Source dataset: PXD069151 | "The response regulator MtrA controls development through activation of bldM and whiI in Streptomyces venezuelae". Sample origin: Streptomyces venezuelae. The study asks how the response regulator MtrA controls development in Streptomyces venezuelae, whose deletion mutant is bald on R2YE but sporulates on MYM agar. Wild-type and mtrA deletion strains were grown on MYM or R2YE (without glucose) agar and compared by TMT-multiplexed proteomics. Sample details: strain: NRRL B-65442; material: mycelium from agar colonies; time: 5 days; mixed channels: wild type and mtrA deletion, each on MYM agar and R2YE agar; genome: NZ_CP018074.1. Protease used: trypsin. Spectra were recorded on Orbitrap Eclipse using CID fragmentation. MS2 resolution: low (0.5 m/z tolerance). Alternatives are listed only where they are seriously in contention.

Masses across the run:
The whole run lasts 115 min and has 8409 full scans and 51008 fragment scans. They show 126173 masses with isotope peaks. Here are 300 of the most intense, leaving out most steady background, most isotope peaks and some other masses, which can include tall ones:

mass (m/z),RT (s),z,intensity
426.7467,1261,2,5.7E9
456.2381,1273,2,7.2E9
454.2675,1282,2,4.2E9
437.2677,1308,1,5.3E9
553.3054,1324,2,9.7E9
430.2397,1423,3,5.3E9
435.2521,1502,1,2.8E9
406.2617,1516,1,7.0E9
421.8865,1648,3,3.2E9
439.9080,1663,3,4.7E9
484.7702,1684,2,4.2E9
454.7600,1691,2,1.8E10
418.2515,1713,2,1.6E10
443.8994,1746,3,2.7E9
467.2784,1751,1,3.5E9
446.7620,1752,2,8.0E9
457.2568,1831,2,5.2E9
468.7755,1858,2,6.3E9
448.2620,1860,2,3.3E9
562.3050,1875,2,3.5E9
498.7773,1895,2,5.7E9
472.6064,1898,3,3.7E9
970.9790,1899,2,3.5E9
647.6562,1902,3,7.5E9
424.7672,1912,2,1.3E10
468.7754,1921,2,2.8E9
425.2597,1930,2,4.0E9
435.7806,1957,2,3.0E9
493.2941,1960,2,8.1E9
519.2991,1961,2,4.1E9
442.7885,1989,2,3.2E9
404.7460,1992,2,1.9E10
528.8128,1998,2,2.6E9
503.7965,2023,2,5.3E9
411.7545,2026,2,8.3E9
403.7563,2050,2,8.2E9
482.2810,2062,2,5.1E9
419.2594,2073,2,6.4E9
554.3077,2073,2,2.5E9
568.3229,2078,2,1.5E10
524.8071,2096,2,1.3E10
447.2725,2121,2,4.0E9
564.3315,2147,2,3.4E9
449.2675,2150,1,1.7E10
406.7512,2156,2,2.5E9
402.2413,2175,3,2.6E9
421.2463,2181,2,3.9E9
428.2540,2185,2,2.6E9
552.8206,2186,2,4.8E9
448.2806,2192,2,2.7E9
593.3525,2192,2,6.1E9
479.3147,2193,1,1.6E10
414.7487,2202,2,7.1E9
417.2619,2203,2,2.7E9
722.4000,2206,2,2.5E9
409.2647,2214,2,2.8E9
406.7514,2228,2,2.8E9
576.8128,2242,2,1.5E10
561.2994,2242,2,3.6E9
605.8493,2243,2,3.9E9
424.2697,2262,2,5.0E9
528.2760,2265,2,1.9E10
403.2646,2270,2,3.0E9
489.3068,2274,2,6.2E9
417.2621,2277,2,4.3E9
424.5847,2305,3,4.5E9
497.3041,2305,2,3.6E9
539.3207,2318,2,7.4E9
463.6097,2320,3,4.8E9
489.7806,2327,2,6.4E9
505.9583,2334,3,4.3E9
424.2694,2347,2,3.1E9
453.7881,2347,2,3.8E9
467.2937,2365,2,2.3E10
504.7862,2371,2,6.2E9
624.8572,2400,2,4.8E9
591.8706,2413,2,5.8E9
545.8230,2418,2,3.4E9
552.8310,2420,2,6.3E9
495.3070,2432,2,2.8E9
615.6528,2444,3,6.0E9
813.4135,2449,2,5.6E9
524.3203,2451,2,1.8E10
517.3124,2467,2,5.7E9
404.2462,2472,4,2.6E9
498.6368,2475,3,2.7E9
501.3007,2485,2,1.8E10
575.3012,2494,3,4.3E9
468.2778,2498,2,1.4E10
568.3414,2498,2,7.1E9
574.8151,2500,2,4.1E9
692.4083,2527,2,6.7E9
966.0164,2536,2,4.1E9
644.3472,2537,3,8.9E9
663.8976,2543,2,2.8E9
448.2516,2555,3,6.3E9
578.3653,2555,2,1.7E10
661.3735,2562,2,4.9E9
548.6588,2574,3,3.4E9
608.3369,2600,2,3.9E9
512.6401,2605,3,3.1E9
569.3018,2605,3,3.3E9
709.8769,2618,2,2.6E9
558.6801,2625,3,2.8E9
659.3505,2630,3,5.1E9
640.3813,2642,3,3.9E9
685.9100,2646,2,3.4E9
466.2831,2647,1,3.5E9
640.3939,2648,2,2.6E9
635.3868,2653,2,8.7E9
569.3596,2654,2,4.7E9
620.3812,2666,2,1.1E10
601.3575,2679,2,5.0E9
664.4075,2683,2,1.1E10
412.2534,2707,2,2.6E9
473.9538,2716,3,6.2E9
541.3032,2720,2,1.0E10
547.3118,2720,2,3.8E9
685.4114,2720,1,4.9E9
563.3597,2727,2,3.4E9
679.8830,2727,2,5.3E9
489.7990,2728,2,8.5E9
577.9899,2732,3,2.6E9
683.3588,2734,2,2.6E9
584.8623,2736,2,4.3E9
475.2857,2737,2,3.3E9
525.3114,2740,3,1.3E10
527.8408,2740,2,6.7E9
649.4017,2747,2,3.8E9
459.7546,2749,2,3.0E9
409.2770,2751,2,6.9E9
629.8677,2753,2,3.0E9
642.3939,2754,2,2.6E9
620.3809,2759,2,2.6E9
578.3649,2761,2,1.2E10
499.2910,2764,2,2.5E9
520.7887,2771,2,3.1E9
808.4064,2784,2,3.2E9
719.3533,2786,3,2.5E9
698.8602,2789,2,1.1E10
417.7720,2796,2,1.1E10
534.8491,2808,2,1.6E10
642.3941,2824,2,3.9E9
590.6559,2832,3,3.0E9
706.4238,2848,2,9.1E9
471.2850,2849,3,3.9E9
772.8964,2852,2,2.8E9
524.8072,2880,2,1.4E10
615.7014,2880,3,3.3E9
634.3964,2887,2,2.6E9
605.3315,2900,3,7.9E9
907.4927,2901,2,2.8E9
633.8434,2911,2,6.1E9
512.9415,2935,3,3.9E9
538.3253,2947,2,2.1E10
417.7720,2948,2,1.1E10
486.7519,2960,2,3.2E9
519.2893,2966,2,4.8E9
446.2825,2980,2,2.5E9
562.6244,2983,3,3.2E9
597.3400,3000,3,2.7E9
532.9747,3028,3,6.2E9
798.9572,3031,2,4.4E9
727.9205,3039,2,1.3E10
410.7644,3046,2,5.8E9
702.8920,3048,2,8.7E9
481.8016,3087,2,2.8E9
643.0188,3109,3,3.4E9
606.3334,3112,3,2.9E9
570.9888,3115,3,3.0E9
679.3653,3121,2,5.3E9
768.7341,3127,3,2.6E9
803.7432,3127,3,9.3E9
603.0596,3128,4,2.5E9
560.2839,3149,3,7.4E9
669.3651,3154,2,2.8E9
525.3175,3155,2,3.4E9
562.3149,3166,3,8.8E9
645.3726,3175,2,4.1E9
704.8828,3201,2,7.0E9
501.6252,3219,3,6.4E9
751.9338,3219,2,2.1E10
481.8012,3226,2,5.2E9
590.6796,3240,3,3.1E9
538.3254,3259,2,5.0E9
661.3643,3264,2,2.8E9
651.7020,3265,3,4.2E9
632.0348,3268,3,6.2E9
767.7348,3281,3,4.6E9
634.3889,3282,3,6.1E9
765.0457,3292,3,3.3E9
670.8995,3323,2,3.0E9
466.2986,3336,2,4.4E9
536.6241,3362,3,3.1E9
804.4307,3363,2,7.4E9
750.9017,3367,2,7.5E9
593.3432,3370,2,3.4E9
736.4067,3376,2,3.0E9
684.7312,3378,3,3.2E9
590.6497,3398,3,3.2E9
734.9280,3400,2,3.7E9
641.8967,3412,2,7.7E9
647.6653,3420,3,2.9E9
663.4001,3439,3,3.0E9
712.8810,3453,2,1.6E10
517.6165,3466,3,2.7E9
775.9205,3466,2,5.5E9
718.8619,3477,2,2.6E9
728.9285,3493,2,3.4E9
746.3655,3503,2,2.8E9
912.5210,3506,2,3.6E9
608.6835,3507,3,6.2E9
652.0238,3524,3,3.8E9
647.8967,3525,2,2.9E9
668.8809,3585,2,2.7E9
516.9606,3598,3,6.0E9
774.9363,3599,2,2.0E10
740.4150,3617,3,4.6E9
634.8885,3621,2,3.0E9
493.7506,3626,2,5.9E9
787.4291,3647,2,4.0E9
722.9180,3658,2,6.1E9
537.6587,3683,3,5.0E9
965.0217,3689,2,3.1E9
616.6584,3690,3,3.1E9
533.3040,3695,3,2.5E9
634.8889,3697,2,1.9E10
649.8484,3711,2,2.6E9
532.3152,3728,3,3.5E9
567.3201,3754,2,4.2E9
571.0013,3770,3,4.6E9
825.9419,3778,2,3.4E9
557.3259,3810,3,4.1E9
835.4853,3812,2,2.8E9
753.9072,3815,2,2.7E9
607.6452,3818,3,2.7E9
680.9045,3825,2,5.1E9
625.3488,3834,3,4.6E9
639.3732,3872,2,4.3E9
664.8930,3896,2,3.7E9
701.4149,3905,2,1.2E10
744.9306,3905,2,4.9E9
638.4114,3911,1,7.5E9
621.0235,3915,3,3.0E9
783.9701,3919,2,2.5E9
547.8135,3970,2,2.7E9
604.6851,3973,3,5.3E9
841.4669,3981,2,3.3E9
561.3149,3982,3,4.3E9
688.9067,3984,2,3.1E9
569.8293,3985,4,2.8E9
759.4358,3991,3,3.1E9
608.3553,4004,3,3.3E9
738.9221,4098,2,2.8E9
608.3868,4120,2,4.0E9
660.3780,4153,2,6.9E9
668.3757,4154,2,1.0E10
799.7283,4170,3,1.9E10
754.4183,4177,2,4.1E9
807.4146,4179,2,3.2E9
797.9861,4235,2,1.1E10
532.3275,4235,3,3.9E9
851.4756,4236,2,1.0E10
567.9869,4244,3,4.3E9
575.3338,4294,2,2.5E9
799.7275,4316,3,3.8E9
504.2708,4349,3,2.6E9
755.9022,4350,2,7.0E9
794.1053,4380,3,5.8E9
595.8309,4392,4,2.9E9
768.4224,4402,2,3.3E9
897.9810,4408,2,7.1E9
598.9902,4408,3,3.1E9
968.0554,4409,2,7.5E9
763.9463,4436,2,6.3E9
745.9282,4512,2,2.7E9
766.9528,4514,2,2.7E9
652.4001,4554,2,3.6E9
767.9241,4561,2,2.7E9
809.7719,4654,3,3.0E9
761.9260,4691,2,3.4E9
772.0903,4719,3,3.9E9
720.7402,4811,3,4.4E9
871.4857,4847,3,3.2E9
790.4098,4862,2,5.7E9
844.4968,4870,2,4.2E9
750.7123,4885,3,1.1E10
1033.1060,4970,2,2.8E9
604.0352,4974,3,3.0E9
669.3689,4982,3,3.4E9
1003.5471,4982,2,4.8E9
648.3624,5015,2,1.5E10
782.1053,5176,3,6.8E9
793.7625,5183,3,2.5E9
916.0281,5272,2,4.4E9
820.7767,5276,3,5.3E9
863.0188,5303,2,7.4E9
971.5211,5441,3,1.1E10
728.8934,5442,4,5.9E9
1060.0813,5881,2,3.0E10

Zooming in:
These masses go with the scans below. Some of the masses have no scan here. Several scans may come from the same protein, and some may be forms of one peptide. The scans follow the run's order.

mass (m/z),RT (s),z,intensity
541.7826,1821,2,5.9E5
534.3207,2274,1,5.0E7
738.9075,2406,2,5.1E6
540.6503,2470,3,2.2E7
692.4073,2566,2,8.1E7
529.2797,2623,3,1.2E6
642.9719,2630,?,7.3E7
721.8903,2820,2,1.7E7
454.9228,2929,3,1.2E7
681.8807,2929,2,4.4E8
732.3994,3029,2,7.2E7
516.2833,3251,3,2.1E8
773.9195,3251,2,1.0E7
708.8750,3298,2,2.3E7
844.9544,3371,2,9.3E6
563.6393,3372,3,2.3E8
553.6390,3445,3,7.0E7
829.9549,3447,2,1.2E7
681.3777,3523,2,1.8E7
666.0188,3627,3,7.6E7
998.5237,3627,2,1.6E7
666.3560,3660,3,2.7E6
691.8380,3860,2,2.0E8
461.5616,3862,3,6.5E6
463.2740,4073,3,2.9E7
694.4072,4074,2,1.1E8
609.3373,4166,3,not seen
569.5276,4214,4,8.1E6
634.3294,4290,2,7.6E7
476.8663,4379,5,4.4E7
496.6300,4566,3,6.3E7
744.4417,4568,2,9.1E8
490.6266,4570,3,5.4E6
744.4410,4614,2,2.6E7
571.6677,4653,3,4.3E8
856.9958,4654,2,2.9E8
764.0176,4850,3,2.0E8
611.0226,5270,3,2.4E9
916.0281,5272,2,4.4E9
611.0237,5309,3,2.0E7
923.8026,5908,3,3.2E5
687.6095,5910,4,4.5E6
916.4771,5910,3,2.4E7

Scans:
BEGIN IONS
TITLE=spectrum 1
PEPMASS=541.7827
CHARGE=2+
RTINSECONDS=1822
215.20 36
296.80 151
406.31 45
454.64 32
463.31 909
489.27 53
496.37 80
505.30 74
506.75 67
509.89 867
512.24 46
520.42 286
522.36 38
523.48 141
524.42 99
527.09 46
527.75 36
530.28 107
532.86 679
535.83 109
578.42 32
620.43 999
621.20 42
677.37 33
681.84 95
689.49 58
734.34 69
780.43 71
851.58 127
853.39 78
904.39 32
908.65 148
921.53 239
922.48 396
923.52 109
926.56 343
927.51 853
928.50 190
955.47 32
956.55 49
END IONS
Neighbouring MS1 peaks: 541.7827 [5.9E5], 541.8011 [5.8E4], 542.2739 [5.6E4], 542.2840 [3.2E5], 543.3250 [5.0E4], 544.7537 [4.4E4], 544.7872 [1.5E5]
Putative peptide: [TMTpro]-TVDC[Carbamidomethyl]AGR
How sure: 0.99
Source protein: Family 2 glycosyl transferase (DEJ46_24455, A0A5P2AW60)
Fragment assignments:
ion	m/z
b3	620.43
y4	463.31
prec-H2O++	532.86
b6	908.65
b5	851.58
b2	505.30
b4	780.43
b1	406.31
y2-NH3	215.20
y6	677.37
y5	578.42

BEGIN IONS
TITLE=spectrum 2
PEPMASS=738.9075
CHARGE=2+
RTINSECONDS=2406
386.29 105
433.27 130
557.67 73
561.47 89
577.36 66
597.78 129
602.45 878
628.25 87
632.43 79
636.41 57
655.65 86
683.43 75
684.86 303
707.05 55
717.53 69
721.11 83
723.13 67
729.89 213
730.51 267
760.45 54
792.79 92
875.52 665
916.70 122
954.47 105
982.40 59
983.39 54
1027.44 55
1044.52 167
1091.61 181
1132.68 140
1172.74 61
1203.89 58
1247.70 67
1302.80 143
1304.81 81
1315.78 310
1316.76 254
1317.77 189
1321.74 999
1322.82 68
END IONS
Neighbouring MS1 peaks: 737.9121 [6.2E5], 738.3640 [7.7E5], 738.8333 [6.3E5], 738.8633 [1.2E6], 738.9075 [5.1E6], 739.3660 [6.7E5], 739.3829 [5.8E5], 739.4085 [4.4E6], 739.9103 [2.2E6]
Putative peptide: [TMTpro]-QQAQDGSIAVR
How sure: 0.99
Source protein: Nicotinamide riboside transporter PnuC (DEJ51_05120, A0A5P2DK66)
Fragment assignments:
ion	m/z
y6	602.45
b5	875.52
prec-H2O++	729.89
y10	1044.52
b10	1302.80
b8	1132.68
b1	433.27
y9	916.70
b2	561.47
b3	632.43
y7	717.53
b9	1203.89
b4	760.45

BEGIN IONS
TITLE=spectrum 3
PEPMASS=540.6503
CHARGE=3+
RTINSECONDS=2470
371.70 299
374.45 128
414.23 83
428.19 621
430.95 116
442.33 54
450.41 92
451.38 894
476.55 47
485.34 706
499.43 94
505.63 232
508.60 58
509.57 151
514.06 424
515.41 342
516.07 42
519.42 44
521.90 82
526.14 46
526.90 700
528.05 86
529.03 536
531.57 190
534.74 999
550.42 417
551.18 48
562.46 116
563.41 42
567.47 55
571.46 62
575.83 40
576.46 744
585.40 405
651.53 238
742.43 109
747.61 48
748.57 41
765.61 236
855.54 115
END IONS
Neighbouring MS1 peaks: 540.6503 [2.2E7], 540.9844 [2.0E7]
Putative peptide: [TMTpro]-HNGEINTVK[TMTpro]
How sure: 0.99
Source protein: Glutamate synthase large subunit (DEJ47_09220, A0A5P2B7Z1)
Fragment assignments:
ion	m/z
prec-H2O+++	534.74
y1	451.38
b8-H2O++	576.46
b6++	485.34
b7-H2O++	526.90
b5++	428.19
y2	550.42
a3 or b8++	585.40
b4++	371.70
y3	651.53
y4	765.61
y4-H2O++	374.45
y5-H2O++	430.95
b5	855.54
b4	742.43
b1	442.33
y4-H2O	747.61

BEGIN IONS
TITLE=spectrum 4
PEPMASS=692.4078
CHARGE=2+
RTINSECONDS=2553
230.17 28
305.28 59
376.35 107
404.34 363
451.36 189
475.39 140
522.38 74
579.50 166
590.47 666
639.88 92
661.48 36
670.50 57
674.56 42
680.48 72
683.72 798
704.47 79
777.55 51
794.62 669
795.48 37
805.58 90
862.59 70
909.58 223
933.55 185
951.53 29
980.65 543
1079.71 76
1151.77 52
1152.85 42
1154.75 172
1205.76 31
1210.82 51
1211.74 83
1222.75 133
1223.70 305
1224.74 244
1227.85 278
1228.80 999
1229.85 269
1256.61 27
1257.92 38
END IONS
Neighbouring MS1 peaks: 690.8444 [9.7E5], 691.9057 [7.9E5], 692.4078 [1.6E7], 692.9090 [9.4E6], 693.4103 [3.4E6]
Putative peptide: [TMTpro]-VADNTGAK[TMTpro]
How sure: 0.99
Source protein: Large ribosomal subunit protein uL14 (rplN, A0A5P2A6N0)
Fragment assignments:
ion	m/z
prec-H2O++	683.72
y5	794.62
b3	590.47
y7	980.65
b1	404.34
y6	909.58
y1	451.36
b7	933.55
y3	579.50
b2	475.39
a1	376.35
b5	805.58
b4	704.47
y2	522.38
y4	680.48
b6	862.59
y5 isotope	795.48

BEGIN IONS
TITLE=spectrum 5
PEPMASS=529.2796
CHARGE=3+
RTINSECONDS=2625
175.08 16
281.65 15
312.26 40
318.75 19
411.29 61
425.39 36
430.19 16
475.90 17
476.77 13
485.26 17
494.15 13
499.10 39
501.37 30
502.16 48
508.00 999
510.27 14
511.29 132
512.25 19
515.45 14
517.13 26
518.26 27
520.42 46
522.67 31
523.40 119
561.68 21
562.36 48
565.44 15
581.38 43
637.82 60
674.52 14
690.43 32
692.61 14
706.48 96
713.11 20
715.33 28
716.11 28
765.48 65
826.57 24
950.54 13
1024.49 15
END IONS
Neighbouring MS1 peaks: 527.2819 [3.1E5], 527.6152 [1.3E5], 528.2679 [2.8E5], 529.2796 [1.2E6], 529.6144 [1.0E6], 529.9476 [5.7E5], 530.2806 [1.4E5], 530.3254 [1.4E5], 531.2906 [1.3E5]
Putative peptide: [TMTpro]-M[Oxidation]IAEMQHLHR
How sure: 0.50
Other possibilities: [TMTpro]-M[Oxidation]LAEMQHLHR (0.50)
Source protein: Phenylacetate-CoA oxygenase subunit PaaI (paaI, A0A5P2AUA9)
Fragment assignments (first sequence):
ion	m/z
y8++	511.29
prec-H2O+++	523.40
b9++	706.48
b4	765.48
y6++	411.29
b8++	637.82
y4	562.36
b7++	581.38
y2	312.26
y3	425.39
y5	690.43
y7	950.54

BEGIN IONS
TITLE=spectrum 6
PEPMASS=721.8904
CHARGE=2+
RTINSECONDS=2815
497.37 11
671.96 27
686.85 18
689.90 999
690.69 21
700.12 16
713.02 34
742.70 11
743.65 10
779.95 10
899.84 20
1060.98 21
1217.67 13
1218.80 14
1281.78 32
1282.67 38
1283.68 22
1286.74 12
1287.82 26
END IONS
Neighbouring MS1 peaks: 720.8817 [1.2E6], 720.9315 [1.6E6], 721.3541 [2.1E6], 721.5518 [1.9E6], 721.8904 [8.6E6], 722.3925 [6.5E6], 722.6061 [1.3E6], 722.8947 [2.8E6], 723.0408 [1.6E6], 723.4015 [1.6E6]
Putative peptide: [TMTpro]-M[Oxidation]YQVQAVAGR
How sure: 0.60
Source protein: Lipid II isoglutaminyl synthase (glutamine-hydrolyzing) subunit MurT (murT, A0A5P2AZ80), if the peptide is right
Fragment assignments:
ion	m/z
prec-H2O++	713.02

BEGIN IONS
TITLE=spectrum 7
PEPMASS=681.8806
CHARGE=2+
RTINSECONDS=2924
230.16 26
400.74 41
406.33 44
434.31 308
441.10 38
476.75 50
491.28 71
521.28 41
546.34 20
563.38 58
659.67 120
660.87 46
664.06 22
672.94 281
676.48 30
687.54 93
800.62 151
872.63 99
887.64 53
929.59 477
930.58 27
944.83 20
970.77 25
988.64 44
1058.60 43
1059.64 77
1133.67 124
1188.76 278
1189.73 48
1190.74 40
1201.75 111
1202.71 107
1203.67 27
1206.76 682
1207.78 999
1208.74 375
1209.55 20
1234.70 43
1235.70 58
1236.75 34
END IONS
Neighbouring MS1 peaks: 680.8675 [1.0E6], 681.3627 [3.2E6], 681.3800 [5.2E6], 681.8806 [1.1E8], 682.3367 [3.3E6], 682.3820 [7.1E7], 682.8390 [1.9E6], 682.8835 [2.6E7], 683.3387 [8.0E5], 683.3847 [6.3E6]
Putative peptide: [TMTpro]-EGPVLSTAER
How sure: 0.99
Source protein: Secretion protein (DEJ46_13930, A0A5P2AP69)
Fragment assignments:
ion	m/z
y9	929.59
b1	434.31
prec-H2O++	672.94
b9	1188.76
b5	800.62
y8	872.63
b4	687.54
b8	1059.64
b2	491.28
y5	563.38
b6	887.64
b9 isotope	1189.73
b7	988.64
a1	406.33
y6	676.48
y9 isotope	930.58
b7-H2O	970.77
y5-NH3	546.34

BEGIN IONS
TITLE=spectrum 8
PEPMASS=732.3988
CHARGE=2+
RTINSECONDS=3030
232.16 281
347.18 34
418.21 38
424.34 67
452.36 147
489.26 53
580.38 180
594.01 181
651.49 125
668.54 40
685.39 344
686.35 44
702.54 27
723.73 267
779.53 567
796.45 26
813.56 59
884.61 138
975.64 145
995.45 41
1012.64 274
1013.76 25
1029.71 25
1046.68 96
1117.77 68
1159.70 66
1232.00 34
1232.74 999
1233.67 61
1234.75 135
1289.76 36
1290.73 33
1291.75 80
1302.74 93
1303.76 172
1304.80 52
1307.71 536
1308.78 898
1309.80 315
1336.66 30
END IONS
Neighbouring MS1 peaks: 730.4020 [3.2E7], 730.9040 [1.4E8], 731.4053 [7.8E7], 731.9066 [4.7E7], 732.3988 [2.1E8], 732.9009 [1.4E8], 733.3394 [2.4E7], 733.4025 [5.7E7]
Putative peptide: [TMTpro]-FQAQPVAADGR
How sure: 0.99
Source protein: Secretion protein (DEJ46_13930, A0A5P2AP69)
Fragment assignments:
ion	m/z
b9	1232.74
b4	779.53
y7	685.39
y2	232.16
y10	1012.64
prec-H2O++	723.73
b2	580.38
b1	452.36
b6	975.64
y9	884.61
b3	651.49
b7	1046.68
b8	1117.77
a1	424.34
b9 isotope	1233.67
y8	813.56
y5	489.26
y7 isotope	686.35
y7-NH3	668.54
y4	418.21
b10	1289.76
y3	347.18
b10 isotope	1290.73
y8-NH3	796.45
y10 isotope	1013.76
b7-NH3	1029.71

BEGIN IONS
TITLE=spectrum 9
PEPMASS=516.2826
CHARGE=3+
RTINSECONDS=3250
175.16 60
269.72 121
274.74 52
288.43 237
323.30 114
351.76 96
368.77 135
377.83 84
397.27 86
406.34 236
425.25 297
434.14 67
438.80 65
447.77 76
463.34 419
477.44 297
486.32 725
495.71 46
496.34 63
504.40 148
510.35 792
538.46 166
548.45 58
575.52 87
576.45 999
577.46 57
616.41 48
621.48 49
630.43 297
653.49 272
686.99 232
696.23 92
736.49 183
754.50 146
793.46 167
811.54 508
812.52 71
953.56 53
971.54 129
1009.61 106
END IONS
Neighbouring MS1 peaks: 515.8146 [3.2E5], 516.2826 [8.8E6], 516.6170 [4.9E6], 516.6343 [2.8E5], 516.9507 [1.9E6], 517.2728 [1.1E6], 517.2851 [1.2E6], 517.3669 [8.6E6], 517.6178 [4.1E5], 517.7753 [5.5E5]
Putative peptide: [TMTpro]-TGIC[Carbamidomethyl]GTDLHIR
How sure: 0.99
Source protein: L-threonine 3-dehydrogenase (tdh, A0A5P2B0D1)
Fragment assignments:
ion	m/z
b3	576.45
prec-H2O+++	510.35
y8++	486.32
y7	811.54
b2	463.34
y8-H2O++	477.44
y3	425.25
b9++	630.43
y5	653.49
b1 or y7++	406.34
b10++	686.99
b4	736.49
b5	793.46
y4	538.46
y6	754.50
y6-H2O++ or b4++	368.77
y8	971.54
y4++	269.72
b7	1009.61
b5++ or y7-H2O++	397.27
y6++	377.83
b6++	447.77
y7 isotope	812.52
b6-H2O++	438.80
b7-H2O++	496.34
y1	175.16
a3	548.45
b3 isotope	577.46
y8-H2O	953.56
b9-H2O++	621.48

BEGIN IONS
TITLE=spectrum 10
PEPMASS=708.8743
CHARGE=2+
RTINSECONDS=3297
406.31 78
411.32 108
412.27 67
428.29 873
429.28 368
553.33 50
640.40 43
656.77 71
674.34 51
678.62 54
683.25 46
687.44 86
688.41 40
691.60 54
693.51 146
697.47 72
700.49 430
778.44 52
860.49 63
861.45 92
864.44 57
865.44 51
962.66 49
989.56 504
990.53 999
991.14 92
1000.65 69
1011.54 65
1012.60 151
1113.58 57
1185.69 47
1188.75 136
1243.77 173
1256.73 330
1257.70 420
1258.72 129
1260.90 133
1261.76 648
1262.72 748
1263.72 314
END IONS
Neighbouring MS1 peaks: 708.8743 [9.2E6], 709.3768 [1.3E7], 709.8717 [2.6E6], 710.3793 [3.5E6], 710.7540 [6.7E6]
Putative peptide: [TMTpro]-TFSGYEPGVR
How sure: 0.85
Source protein: Uncharacterized protein (DEJ46_15140, A0A5P2ATS7)
Fragment assignments:
ion	m/z
y4	428.29
b6	989.56
y4-NH3	411.32
b1	406.31
b4	697.47
y9	1011.54
b5	860.49
y8	864.44
b2	553.33
b3	640.40

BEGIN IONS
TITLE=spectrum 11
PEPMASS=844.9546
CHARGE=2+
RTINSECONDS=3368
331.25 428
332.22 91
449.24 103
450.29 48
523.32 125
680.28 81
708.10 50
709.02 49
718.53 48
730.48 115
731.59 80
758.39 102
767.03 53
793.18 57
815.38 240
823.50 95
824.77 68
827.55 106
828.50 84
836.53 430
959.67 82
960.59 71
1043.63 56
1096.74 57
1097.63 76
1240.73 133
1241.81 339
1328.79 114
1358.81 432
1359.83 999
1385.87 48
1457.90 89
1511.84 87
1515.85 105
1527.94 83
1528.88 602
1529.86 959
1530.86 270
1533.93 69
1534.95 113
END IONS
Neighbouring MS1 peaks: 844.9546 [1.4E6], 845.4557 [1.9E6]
Putative peptide: [TMTpro]-GSPTAQLHFDGVR
How sure: 0.98
Source protein: Acyl-CoA dehydrogenase (DEJ50_28195, A0A5P2D7K2)
Fragment assignments:
ion	m/z
b10	1358.81
y3	331.25
y11	1240.73
y6	730.48
b2	449.24
b7	959.67
b10++	680.28
b8	1096.74
b5	718.53

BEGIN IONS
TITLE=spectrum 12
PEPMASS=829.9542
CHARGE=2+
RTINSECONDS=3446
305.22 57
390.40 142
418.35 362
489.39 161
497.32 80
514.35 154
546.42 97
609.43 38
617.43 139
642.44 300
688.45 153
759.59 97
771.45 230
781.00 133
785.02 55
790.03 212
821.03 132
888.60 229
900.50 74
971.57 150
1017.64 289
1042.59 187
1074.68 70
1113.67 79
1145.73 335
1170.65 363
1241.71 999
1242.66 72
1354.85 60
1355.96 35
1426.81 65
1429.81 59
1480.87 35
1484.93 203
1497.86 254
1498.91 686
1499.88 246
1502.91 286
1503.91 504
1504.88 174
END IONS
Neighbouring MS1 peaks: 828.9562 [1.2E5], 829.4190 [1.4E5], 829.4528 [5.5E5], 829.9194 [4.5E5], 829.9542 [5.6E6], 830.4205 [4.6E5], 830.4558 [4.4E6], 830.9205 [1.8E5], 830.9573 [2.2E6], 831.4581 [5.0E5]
Putative peptide: [TMTpro]-IAGAAAEEGAPLER
How sure: 0.99
Source protein: phosphoenolpyruvate--glycerone phosphotransferase (dhaK, A0A5P2DDU2)
Fragment assignments:
ion	m/z
y13	1241.71
y12	1170.65
b1	418.35
b10	1145.73
y6	642.44
b8	1017.64
y7	771.45
b7	888.60
b13	1484.93
y10	1042.59
b2	489.39
y4	514.35
b5	688.45
y9	971.57
a1	390.40
b4	617.43
prec-H2O++	821.03
b3	546.42
b6	759.59
y4-NH3	497.32
y11	1113.67
y8	900.50
b9	1074.68

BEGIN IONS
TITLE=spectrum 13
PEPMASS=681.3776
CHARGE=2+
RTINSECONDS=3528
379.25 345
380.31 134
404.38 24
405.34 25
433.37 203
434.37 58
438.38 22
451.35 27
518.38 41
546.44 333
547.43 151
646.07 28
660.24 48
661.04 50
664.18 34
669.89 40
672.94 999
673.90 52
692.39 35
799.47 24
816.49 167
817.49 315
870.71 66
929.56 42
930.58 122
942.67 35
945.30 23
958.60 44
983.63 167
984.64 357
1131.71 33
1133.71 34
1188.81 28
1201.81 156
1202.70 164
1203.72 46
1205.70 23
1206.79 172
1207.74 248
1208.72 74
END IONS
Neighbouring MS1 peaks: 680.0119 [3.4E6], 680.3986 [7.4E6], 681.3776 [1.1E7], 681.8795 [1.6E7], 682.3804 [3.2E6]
Putative peptide: [TMTpro]-QLPPGADFGR
How sure: 0.30
Source protein: Uncharacterized protein (DEJ46_12810, A0A5P2APW2), if the peptide is right
Fragment assignments:
ion	m/z
y3	379.25
b2	546.44
b1	433.37
b7	983.63
y8	816.49
b2 isotope	547.43
b1 isotope	434.37
y9	929.56
a2	518.38
a1	405.34
y8-NH3	799.47

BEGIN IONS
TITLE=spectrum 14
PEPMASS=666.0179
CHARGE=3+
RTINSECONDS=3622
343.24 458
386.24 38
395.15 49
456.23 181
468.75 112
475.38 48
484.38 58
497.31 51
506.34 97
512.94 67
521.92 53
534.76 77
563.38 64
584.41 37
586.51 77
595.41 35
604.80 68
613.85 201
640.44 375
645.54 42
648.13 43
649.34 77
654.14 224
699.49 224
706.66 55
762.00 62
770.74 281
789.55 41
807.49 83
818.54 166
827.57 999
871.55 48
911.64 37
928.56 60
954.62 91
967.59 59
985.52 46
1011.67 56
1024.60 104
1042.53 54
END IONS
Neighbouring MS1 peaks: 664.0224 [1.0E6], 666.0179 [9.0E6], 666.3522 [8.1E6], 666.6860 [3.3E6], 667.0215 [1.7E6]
Putative peptide: [TMTpro]-GISGSTFGGGTADQLPAR
How sure: 0.99
Source protein: Flavoprotein (DEJ46_26070, A0A5P2AWK5)
Fragment assignments:
ion	m/z
b15++	827.57
y3	343.24
b12-H2O++	640.44
b14++ or y7	770.74
y6	699.49
b11++	613.85
y11-H2O	1024.60
b8++	506.34
b7	954.62
b6	807.49
b12++	649.34
b10++	563.38
y9	928.56
y10-H2O	967.59
b8	1011.67
y11	1042.53
y11++	521.92
b2	475.38
y8	871.55
y10	985.52
b6-H2O	789.55
y5	584.41
y12++	595.41

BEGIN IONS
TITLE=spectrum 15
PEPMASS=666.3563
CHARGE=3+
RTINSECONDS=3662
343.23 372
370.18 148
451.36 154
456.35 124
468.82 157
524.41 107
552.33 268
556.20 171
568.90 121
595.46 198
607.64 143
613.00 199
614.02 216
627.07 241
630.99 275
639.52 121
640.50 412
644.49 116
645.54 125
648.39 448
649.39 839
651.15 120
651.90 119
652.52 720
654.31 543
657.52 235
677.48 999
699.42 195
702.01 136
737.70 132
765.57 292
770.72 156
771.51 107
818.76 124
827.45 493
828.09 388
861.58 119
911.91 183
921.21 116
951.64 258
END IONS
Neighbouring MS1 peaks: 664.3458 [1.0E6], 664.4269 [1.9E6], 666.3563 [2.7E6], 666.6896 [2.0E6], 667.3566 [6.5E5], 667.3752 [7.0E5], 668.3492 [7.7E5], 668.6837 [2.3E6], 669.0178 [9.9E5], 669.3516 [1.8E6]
Putative peptide: [TMTpro]-GISGSTFGGGTADQLPAR picked at isotope +1
How sure: 0.70
Source protein: Flavoprotein (DEJ46_26070, A0A5P2AWK5), if the peptide is right
Fragment assignments:
ion	m/z
b12++	649.39
b15++	827.45
b12-H2O++	640.50
y3	343.23
b11++	614.02
y12++	595.46
y6	699.42
y4	456.35

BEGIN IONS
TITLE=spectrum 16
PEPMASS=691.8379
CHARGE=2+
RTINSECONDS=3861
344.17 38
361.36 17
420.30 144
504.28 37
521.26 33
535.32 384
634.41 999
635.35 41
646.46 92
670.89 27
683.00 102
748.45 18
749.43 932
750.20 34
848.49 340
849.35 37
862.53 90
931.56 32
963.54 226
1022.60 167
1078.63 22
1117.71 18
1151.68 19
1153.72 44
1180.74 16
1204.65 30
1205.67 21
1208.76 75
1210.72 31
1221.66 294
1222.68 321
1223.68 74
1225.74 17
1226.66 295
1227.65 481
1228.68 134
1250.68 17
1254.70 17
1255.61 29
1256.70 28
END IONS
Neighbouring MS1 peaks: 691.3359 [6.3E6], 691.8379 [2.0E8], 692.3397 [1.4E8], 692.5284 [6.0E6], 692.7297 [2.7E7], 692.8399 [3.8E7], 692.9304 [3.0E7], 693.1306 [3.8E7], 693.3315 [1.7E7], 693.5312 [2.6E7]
Putative peptide: [TMTpro]-DDVDLC[Carbamidomethyl]WR
How sure: 0.99
Source protein: Family 2 glycosyl transferase (DEJ46_24455, A0A5P2AW60)
Fragment assignments:
ion	m/z
y4 or b3	634.41
y5	749.43
b2	535.32
y6	848.49
y7	963.54
b6	1022.60
b1	420.30
prec-H2O++	683.00
b5	862.53
b7	1208.76
y2-NH3	344.17
y6 isotope	849.35
y3-NH3	504.28
y3	521.26
y2	361.36

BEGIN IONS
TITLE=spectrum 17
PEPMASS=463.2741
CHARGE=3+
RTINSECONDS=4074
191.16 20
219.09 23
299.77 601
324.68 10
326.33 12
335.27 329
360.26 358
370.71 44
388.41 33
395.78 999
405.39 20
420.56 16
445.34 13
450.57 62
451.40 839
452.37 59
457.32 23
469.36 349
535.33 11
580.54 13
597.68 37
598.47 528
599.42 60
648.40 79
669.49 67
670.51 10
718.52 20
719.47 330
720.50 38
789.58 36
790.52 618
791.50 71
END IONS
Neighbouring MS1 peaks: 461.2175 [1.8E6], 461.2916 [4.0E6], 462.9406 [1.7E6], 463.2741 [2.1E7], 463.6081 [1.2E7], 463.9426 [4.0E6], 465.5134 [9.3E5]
Putative peptide: [TMTpro]-DDLAAFK[TMTpro]
How sure: 0.99
Source protein: Uncharacterized protein (DEJ50_21110, A0A5P2D5E5)
Fragment assignments:
ion	m/z
b5++	395.78
y1	451.40
b5	790.52
y2++	299.77
y2	598.47
b4++	360.26
b6++	469.36
b4	719.47
y3++	335.27
b3	648.40
b5 isotope	791.50
y3	669.49
y2 isotope	599.42
y1 isotope	452.37
y4++	370.71
b4 isotope	720.50
prec-H2O+++	457.32
b2	535.33
y3 isotope	670.51

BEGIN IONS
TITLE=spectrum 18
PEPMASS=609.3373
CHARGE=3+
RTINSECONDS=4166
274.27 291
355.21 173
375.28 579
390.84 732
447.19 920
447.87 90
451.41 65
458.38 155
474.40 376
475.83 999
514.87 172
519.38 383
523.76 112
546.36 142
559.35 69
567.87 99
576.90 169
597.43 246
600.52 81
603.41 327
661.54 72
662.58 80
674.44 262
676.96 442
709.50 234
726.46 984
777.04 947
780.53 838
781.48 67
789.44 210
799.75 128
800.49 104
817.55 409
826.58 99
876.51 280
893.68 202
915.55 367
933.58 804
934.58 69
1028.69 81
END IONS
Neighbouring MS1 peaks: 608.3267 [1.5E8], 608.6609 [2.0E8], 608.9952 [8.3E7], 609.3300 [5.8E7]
Putative peptide: [TMTpro]-VAAYALGSDAEVTVR
How sure: 0.99
Source protein: Cysteine hydrolase (DEJ46_34495, A0A5P2AZJ7)
Fragment assignments:
ion	m/z
b7++	475.83
b12++	726.46
b13++	777.04
b5	780.53
y9	933.58
y3	375.28
b14-H2O++	817.55
b8++	519.38
y4	474.40
y5	603.41
y2	274.27
y8	876.51
y6	674.44
b4	709.50
y7	789.44
b6	893.68
y10-H2O++	514.87
b9++	576.90
y9-H2O++ or b2-NH3	458.38
b3	546.36
y10++	523.76
b9-H2O++	567.87
b14++	826.58
y9 isotope	934.58
y11++	559.35
b5 isotope	781.48

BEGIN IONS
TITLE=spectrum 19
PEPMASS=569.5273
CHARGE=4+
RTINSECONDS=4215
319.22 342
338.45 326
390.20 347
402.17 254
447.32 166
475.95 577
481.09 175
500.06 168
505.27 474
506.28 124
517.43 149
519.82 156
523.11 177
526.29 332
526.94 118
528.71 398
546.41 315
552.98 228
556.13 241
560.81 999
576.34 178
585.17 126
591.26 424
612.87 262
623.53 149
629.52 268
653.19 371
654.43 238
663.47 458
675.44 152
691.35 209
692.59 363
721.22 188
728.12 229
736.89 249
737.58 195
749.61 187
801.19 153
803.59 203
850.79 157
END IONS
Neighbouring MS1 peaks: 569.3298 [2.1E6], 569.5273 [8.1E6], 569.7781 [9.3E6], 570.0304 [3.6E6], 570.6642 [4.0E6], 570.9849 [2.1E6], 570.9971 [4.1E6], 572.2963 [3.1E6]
Putative peptide: unidentified

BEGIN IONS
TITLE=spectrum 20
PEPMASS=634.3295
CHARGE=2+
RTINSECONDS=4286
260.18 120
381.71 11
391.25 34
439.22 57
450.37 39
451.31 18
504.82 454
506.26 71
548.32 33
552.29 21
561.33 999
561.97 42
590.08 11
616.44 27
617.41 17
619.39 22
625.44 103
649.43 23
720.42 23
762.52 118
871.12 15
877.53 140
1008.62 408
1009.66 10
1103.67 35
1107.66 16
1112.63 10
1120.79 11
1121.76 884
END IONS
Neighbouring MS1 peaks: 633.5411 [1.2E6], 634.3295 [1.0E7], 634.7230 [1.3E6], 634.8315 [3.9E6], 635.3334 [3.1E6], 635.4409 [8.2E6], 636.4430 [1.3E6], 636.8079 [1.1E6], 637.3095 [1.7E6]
Putative peptide: [TMTpro]-GGETLDMLQ
How sure: 0.99
Source protein: Secretion protein (DEJ46_13930, A0A5P2AP69)
Fragment assignments:
ion	m/z
b8	1121.76
b7	1008.62
b6	877.53
y2	260.18
b5	762.52
prec-H2O++	625.44
y4	506.26
b8-H2O	1103.67
y3	391.25
b3	548.32
b4	649.43
y6	720.42
y5	619.39
b7 isotope	1009.66

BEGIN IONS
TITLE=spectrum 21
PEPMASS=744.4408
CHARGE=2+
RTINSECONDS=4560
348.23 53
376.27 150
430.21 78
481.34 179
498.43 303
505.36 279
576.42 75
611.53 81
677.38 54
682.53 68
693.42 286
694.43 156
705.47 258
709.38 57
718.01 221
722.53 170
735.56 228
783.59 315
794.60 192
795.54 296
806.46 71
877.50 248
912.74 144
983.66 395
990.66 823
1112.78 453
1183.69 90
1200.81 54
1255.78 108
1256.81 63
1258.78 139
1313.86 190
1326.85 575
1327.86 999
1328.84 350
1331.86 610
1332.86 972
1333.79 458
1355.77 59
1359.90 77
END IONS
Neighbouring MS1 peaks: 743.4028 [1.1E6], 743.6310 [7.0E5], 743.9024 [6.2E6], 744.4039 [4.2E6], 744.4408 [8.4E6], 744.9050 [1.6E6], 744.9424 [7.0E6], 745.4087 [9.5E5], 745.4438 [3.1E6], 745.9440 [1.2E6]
Putative peptide: [TMTpro]-AEAETALPLLR
How sure: 0.99
Source protein: NYN domain-containing protein (DEJ46_29545, A0A5P2AX04)
Fragment assignments:
ion	m/z
b7	990.66
y10	1112.78
y9	983.66
y7	783.59
y4	498.43
b2	505.36
b4	705.47
b6	877.50
prec-H2O++	735.56
b10	1313.86
y4-NH3	481.34
b1	376.27
y8	912.74
b9-NH3	1183.69
y5	611.53
b3	576.42
b5	806.46
y6	682.53
a4	677.38
b9	1200.81
a1	348.23

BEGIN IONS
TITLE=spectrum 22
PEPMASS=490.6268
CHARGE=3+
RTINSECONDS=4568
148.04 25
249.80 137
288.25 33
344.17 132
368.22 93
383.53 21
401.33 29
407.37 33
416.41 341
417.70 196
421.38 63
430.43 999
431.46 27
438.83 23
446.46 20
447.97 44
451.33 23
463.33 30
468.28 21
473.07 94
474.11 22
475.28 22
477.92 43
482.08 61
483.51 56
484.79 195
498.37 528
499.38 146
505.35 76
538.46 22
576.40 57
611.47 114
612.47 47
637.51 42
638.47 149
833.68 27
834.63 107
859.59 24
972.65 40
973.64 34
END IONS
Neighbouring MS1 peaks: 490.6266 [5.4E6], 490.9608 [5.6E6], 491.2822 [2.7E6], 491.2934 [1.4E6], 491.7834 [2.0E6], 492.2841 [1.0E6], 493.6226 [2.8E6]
Against scan 21, the neutral mass is about 18.01 Da lighter. Shared peaks include scan 21's b2, b3, y4 and y5. Moved by the same mass: that scan's b6 to 859.59, b7 to 972.65.
Putative peptide: [TMTpro]-AEAE[Dehydrated]TALPLLR
How sure: 0.70
Other possibilities: [TMTpro]-AEAET[Dehydrated]ALPLLR (0.15)
Source protein: NYN domain-containing protein (DEJ46_29545, A0A5P2AX04)
Fragment assignments (first sequence):
ion	m/z
b6++	430.43
y4	498.37
prec-H2O+++	484.79
y4 isotope	499.38
y4++	249.80
b4++	344.17
y5	611.47
b2	505.35
b6-H2O++	421.38
b3	576.40
y9++	483.51
y5 isotope	612.47
y8++	447.97
b7-H2O++	477.92
b7	972.65
y2	288.25
y3	401.33
b6	859.59
y8-H2O++	438.83

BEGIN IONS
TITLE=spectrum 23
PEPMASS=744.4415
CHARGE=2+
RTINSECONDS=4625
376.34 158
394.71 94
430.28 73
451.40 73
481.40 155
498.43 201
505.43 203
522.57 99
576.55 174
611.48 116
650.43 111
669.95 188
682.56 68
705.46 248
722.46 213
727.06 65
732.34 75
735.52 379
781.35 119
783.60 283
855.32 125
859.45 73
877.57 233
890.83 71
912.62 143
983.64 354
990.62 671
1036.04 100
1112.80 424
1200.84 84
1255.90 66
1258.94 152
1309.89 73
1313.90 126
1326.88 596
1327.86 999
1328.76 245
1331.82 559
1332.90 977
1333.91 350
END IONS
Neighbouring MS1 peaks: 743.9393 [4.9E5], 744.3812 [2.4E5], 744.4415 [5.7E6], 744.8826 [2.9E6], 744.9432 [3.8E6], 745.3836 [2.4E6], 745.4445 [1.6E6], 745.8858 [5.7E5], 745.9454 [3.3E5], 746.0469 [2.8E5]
Same precursor as scan 21. The peaks in common include scan 21's b10, y4, y5, y6, y7, y8, y9 and y10.
Putative peptide: [TMTpro]-AEAETALPLLR
How sure: 0.99
Source protein: NYN domain-containing protein (DEJ46_29545, A0A5P2AX04)
Fragment assignments:
ion	m/z
b7	990.62
y10	1112.80
prec-H2O++	735.52
y9	983.64
y7	783.60
b4	705.46
b6	877.57
b2	505.43
y4	498.43
b3	576.55
b1	376.34
y4-NH3	481.40
y8	912.62
b10	1313.90
y5	611.48
b9	1200.84
b6-H2O	859.45
y6	682.56

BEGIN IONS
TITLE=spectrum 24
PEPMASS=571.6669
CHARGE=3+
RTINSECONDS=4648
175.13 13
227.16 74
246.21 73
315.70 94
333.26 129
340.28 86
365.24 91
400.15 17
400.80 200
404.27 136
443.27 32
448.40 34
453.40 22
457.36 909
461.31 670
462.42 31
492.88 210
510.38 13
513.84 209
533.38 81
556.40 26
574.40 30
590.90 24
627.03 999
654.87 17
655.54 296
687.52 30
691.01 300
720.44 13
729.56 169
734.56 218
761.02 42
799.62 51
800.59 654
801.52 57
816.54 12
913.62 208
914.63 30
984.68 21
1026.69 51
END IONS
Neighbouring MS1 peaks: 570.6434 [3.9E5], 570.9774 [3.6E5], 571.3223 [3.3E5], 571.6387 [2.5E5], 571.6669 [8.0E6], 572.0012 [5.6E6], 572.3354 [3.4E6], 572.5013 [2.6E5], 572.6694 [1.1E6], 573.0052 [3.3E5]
Putative peptide: [TMTpro]-EVPVAPELLGASAR
How sure: 0.99
Source protein: a variant or close relative of Glutamate synthase large subunit (DEJ47_09220, A0A5P2B7Z1)
Fragment assignments:
ion	m/z
b9++	627.03
y9++	457.36
y5	461.31
b5	800.59
b11++	691.01
b10++	655.54
b12++	734.56
y10++	492.88
b7++	513.84
y9	913.62
b4	729.56
y4	404.27
y3	333.26
b3++	315.70
b4++	365.24
b2	533.38
y2	246.21
b5 isotope	801.52
b7	1026.69
b13-H2O++	761.02
y9-H2O++	448.40
y5-H2O	443.27
y5 isotope	462.42
y6	574.40
y7	687.52
y9 isotope	914.63
y6-H2O	556.40
y12++	590.90
y10	984.68
y1	175.13
y8	816.54

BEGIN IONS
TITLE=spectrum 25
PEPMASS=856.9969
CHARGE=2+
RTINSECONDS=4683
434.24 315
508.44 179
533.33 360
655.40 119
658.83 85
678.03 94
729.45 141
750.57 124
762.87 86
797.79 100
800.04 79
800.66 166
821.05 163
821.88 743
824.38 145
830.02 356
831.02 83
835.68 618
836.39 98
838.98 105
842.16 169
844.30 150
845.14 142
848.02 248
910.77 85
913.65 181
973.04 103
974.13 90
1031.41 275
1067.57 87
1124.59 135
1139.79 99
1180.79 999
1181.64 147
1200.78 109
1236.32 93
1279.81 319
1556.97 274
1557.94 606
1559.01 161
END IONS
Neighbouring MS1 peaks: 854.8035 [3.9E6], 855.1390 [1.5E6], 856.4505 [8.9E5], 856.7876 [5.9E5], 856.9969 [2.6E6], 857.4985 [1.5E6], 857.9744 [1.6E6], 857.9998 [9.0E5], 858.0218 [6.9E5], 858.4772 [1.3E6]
Same neutral mass as scan 24, at another charge. Recurring here: scan 24's b2, b4, b5 and y9.
Putative peptide: [TMTpro]-EVPVAPELLGASAR
How sure: 0.90
Source protein: a variant or close relative of Glutamate synthase large subunit (DEJ47_09220, A0A5P2B7Z1)
Fragment assignments:
ion	m/z
y12	1180.79
b2	533.33
y13	1279.81
b1	434.24
prec-H2O++	848.02
y9	913.65
b5	800.66
y12 isotope	1181.64
b4	729.45
b8	1139.79

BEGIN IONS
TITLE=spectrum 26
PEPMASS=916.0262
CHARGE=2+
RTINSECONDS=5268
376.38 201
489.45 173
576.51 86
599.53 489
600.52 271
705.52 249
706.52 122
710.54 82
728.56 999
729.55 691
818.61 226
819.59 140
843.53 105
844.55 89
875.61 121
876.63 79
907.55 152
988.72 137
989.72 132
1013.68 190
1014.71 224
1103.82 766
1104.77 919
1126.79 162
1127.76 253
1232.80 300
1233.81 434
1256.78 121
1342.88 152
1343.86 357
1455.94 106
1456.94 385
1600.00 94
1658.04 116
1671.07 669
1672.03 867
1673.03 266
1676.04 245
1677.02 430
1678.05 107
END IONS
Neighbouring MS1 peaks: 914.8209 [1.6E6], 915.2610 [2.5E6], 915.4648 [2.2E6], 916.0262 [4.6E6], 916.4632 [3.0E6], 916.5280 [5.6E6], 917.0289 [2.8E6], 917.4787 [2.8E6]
Putative peptide: [TMTpro]-ALSELGIDEPTLLR
How sure: 0.99
Source protein: 6,7-dimethyl-8-ribityllumazine synthase (ribH, A0A5P2AZX2)
Fragment assignments:
ion	m/z
y6	728.56
b8	1103.82
y5	599.53
b9	1232.80
b4	705.52
b5	818.61
b1	376.38
y9	1013.68
b2	489.45
y10	1126.79
y12	1342.88
b5 isotope	819.59
b7	988.72
b4 isotope	706.52
b6	875.61
y13	1455.94
y7	843.53
b3	576.51
y6-H2O	710.54
b6 isotope	876.63

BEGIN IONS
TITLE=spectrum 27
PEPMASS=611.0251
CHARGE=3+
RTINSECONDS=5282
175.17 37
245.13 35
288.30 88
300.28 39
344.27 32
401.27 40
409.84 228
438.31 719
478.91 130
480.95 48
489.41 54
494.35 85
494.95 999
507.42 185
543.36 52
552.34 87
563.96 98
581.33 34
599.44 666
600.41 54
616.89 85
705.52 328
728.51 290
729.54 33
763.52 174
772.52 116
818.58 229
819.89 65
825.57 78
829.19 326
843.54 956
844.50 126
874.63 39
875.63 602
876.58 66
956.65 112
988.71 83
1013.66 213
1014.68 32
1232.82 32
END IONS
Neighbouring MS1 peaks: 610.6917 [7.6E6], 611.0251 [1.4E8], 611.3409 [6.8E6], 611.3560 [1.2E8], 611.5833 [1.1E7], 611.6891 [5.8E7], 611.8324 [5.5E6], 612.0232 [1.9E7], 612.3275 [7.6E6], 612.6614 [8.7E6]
The same neutral mass as scan 26, at another charge and at about the same time. The peaks in common include that scan's b5, b6, b7, b9, y5, y6, y7 and y9.
Putative peptide: [TMTpro]-ALSELGIDEPTLLR
How sure: 0.90
Source protein: 6,7-dimethyl-8-ribityllumazine synthase (ribH, A0A5P2AZX2)
Fragment assignments:
ion	m/z
b7++	494.95
y7	843.54
b6++	438.31
y5	599.44
b6	875.63
b4	705.52
b13++	829.19
y6	728.51
b5	818.58
b5++	409.84
y9	1013.66
y9++	507.42
b12-H2O++	763.52
y8++	478.91
y7 isotope	844.50
b12++	772.52
y8	956.65
y10++	563.96
y2	288.30
b8++	552.34
b9++	616.89
b7	988.71
y7-H2O	825.57
b6 isotope	876.58
y5 isotope	600.41
b2	489.41
b8-H2O++	543.36
y3	401.27
y5++	300.28
y1	175.17
y6 isotope	729.54
y9 isotope	1014.68
b9	1232.82

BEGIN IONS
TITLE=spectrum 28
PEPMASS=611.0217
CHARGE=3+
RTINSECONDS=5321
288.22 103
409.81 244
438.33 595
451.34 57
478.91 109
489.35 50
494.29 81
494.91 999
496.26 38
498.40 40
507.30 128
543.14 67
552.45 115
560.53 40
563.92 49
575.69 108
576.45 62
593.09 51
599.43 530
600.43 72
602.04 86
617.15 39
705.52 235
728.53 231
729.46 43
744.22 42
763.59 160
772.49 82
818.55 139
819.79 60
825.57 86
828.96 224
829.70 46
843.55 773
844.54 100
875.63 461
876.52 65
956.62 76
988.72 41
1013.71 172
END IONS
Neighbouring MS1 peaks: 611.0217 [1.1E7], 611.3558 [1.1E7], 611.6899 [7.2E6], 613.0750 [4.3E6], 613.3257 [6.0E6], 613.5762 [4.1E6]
The same neutral mass as scan 26, in a different charge state. Shared peaks include scan 26's b4, b5, b6, b7, y5, y6, y7 and y9.
Putative peptide: [TMTpro]-ALSELGIDEPTLLR
How sure: 0.99
Source protein: 6,7-dimethyl-8-ribityllumazine synthase (ribH, A0A5P2AZX2)
Fragment assignments:
ion	m/z
b7++	494.91
y7	843.55
b6++	438.33
y5	599.43
b6	875.63
b5++	409.81
b4	705.52
y6	728.53
b13++	828.96
y9	1013.71
b12-H2O++	763.59
b5	818.55
y9++	507.30
b8++	552.45
y8++	478.91
y2	288.22
y7 isotope	844.54
y7-H2O	825.57
b12++	772.49
y8	956.62
y5 isotope	600.43
b6 isotope	876.52
b2	489.35
y10++	563.92
y6 isotope	729.46
b7	988.72
y9-H2O++	498.40
b9++	617.15

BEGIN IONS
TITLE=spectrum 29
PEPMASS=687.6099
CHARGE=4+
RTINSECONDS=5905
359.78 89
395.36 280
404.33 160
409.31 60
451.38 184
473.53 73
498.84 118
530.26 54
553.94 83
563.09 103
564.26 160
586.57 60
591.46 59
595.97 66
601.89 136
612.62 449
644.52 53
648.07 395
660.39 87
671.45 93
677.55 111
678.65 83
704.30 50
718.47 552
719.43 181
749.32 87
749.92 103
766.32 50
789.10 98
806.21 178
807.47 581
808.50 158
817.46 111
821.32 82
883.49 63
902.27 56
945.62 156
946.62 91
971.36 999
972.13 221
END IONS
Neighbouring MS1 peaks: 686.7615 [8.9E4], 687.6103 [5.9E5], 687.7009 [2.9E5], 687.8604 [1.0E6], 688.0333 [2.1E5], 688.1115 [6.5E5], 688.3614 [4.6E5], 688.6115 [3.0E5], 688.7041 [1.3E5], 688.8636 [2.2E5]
Putative peptide: [TMTpro]-GATGSEPDSGDGAGILLQVPDAFLR
How sure: 0.90
Source protein: Glutamate synthase large subunit (DEJ47_09220, A0A5P2B7Z1)
Fragment assignments:
ion	m/z
y19++	971.36
b6	807.47
y6	718.47
y6 isotope	719.43
b6 isotope	808.50
y8	945.62
y7	817.46
b15++	789.10
y12++	671.45
y8 isotope	946.62
y6++	359.78
b5-H2O	660.39
y16++	821.32
y8++	473.53
y10++	586.57
y7++	409.31
b4	591.46
b17++	902.27

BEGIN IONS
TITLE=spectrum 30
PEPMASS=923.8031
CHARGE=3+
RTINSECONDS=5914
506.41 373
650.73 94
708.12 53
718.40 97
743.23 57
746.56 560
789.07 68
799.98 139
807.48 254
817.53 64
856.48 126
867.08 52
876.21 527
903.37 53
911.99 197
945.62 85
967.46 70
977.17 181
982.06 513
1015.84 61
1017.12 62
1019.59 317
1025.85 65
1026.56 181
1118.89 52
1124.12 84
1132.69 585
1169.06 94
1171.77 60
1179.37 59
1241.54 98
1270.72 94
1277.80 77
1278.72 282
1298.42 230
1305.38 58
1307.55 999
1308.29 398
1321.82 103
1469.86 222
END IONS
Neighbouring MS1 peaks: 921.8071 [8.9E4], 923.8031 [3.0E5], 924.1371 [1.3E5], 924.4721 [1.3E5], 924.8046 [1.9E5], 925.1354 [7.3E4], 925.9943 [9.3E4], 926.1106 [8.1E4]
Putative peptide: [TMTpro]-GATGSEPDSGDGAGILLQVPDAFLR with a sodium ion in place of a proton (+21.982 Da) (unlocalised)
How sure: 0.40
Source protein: Glutamate synthase large subunit (DEJ47_09220, A0A5P2B7Z1), if the peptide is right
Fragment assignments:
ion	m/z
b21++	1132.69
y17++	876.21
y19++	982.06
y4	506.41
b8	1019.59
b6	807.48
b24++	1298.42
y14	1469.86
b18++	977.17
b19++	1026.56
b15++	799.98
b16++	856.48
b23++	1241.54
y6	718.40
y23++	1169.06
y8	945.62
y7	817.53
y10	1171.77
y22++	1118.89
y17-H2O++	867.08

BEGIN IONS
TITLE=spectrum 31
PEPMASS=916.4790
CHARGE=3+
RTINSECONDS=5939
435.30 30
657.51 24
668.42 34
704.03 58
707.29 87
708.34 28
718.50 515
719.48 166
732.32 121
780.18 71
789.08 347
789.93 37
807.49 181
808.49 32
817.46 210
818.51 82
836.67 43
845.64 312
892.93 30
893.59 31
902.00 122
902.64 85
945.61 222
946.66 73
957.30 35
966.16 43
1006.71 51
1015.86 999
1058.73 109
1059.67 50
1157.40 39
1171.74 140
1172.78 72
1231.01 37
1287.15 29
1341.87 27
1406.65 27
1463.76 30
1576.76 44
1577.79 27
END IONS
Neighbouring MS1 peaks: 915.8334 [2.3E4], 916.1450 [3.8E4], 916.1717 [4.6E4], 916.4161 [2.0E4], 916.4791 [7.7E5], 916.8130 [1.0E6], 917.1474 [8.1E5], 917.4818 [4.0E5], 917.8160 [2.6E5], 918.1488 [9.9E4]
The same neutral mass as scan 29, in a different charge state. Shared peaks include that scan's b6, b15++, b17++, y6, y7 and y8.
Putative peptide: [TMTpro]-GATGSEPDSGDGAGILLQVPDAFLR
How sure: 0.90
Source protein: Glutamate synthase large subunit (DEJ47_09220, A0A5P2B7Z1)
Fragment assignments:
ion	m/z
b19++	1015.86
y6	718.50
b15++	789.08
b16++	845.64
y8	945.61
y7	817.46
b6	807.49
y6 isotope	719.48
y10	1171.74
b17++	902.00
b14++	732.32
y9	1058.73
y13++	707.29
y7 isotope	818.51
y8 isotope	946.66
y10 isotope	1172.78
b13++	704.03
b19-H2O++	1006.71
y9 isotope	1059.67
b15	1576.76
b18++	966.16
b16-H2O++	836.67
b22++	1157.40
b12++	668.42
b6 isotope	808.49
y3	435.30
b14	1463.76
b17-H2O++	892.93
b24++	1287.15
y12	1341.87
b15 isotope	1577.79
b13	1406.65

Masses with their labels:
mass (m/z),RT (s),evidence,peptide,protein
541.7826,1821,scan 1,[TMTpro]-TVDC[Carbamidomethyl]AGR,Family 2 glycosyl transferase (A0A5P2AW60)
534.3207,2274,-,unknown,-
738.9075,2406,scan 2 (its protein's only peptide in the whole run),[TMTpro]-QQAQDGSIAVR,Nicotinamide riboside transporter PnuC (A0A5P2DK66) (rests on one peptide)
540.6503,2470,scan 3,[TMTpro]-HNGEINTVK[TMTpro],Glutamate synthase large subunit (A0A5P2B7Z1)
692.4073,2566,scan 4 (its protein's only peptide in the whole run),[TMTpro]-VADNTGAK[TMTpro],rplN (rests on one peptide)
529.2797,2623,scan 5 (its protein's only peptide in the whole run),[TMTpro]-M[Oxidation]IAEMQHLHR (I or L uncertain),paaI (rests on one peptide)
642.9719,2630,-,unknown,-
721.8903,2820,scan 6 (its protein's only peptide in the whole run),[TMTpro]-M[Oxidation]YQVQAVAGR (uncertain),"murT, if the peptide is right (rests on one peptide)"
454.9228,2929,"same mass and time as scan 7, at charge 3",[TMTpro]-EGPVLSTAER,Secretion protein (A0A5P2AP69)
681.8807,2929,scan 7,[TMTpro]-EGPVLSTAER,Secretion protein (A0A5P2AP69)
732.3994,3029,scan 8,[TMTpro]-FQAQPVAADGR,Secretion protein (A0A5P2AP69)
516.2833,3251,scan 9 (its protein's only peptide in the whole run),[TMTpro]-TGIC[Carbamidomethyl]GTDLHIR,tdh (rests on one peptide)
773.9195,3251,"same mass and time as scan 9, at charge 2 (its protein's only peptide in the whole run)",[TMTpro]-TGIC[Carbamidomethyl]GTDLHIR,tdh (rests on one peptide)
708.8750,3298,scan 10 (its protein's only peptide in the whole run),[TMTpro]-TFSGYEPGVR,Uncharacterized protein (A0A5P2ATS7) (rests on one peptide)
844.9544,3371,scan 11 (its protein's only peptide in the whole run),[TMTpro]-GSPTAQLHFDGVR,Acyl-CoA dehydrogenase (A0A5P2D7K2) (rests on one peptide)
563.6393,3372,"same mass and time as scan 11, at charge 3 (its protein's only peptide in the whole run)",[TMTpro]-GSPTAQLHFDGVR,Acyl-CoA dehydrogenase (A0A5P2D7K2) (rests on one peptide)
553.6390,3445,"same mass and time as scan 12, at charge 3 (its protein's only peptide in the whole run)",[TMTpro]-IAGAAAEEGAPLER,dhaK (rests on one peptide)
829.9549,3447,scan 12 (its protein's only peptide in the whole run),[TMTpro]-IAGAAAEEGAPLER,dhaK (rests on one peptide)
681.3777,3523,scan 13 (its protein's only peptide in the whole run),[TMTpro]-QLPPGADFGR (only a guess),"Uncharacterized protein (A0A5P2APW2), if the peptide is right (rests on one peptide)"
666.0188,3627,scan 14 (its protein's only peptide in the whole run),[TMTpro]-GISGSTFGGGTADQLPAR,Flavoprotein (A0A5P2AWK5) (rests on one peptide)
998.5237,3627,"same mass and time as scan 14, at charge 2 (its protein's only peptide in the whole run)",[TMTpro]-GISGSTFGGGTADQLPAR,Flavoprotein (A0A5P2AWK5) (rests on one peptide)
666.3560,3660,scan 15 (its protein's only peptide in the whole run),[TMTpro]-GISGSTFGGGTADQLPAR picked at isotope +1 (uncertain),"Flavoprotein (A0A5P2AWK5), if the peptide is right (rests on one peptide)"
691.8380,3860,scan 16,[TMTpro]-DDVDLC[Carbamidomethyl]WR,Family 2 glycosyl transferase (A0A5P2AW60)
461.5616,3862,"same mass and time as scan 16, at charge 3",[TMTpro]-DDVDLC[Carbamidomethyl]WR,Family 2 glycosyl transferase (A0A5P2AW60)
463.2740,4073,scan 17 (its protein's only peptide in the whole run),[TMTpro]-DDLAAFK[TMTpro],Uncharacterized protein (A0A5P2D5E5) (rests on one peptide)
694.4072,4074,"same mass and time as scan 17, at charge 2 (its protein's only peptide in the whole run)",[TMTpro]-DDLAAFK[TMTpro],Uncharacterized protein (A0A5P2D5E5) (rests on one peptide)
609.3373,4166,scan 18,[TMTpro]-VAAYALGSDAEVTVR,Cysteine hydrolase (A0A5P2AZJ7)
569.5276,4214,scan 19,unknown,-
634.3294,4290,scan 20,[TMTpro]-GGETLDMLQ,Secretion protein (A0A5P2AP69)
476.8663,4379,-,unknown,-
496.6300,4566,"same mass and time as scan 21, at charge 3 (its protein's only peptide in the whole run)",[TMTpro]-AEAETALPLLR,NYN domain-containing protein (A0A5P2AX04) (rests on one peptide)
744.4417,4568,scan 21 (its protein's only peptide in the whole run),[TMTpro]-AEAETALPLLR,NYN domain-containing protein (A0A5P2AX04) (rests on one peptide)
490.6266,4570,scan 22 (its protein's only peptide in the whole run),[TMTpro]-AEAE[Dehydrated]TALPLLR (site uncertain),NYN domain-containing protein (A0A5P2AX04) (rests on one peptide)
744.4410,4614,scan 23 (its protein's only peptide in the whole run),[TMTpro]-AEAETALPLLR,NYN domain-containing protein (A0A5P2AX04) (rests on one peptide)
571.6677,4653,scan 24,[TMTpro]-EVPVAPELLGASAR,a variant or close relative of Glutamate synthase large subunit (A0A5P2B7Z1)
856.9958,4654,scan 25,[TMTpro]-EVPVAPELLGASAR,a variant or close relative of Glutamate synthase large subunit (A0A5P2B7Z1)
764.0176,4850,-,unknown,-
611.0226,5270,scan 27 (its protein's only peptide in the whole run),[TMTpro]-ALSELGIDEPTLLR,ribH (rests on one peptide)
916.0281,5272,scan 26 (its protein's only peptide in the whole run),[TMTpro]-ALSELGIDEPTLLR,ribH (rests on one peptide)
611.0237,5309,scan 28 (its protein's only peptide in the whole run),[TMTpro]-ALSELGIDEPTLLR,ribH (rests on one peptide)
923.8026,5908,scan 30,"[TMTpro]-GATGSEPDSGDGAGILLQVPDAFLR, carrying a sodium ion in place of a proton (+21.982 Da) at an undetermined site (only a guess)","Glutamate synthase large subunit (A0A5P2B7Z1), if the peptide is right"
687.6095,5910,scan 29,[TMTpro]-GATGSEPDSGDGAGILLQVPDAFLR,Glutamate synthase large subunit (A0A5P2B7Z1)
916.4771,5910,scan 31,[TMTpro]-GATGSEPDSGDGAGILLQVPDAFLR,Glutamate synthase large subunit (A0A5P2B7Z1)

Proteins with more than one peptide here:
- Scans 1 and 16: 2 peptides of Family 2 glycosyl transferase (DEJ46_24455, A0A5P2AW60). These scans cover residues 235-242 and 270-276 of its 1246 residues.
- Scans 3, 24, 25, 29 and 31: 3 peptides of Glutamate synthase large subunit (DEJ47_09220, A0A5P2B7Z1) or of its close relatives. Scan 30 may belong here too.
- Scans 7, 8 and 20: 3 peptides of Secretion protein (DEJ46_13930, A0A5P2AP69). These scans cover residues 64-73, 298-306 and 393-403 of its 447 residues.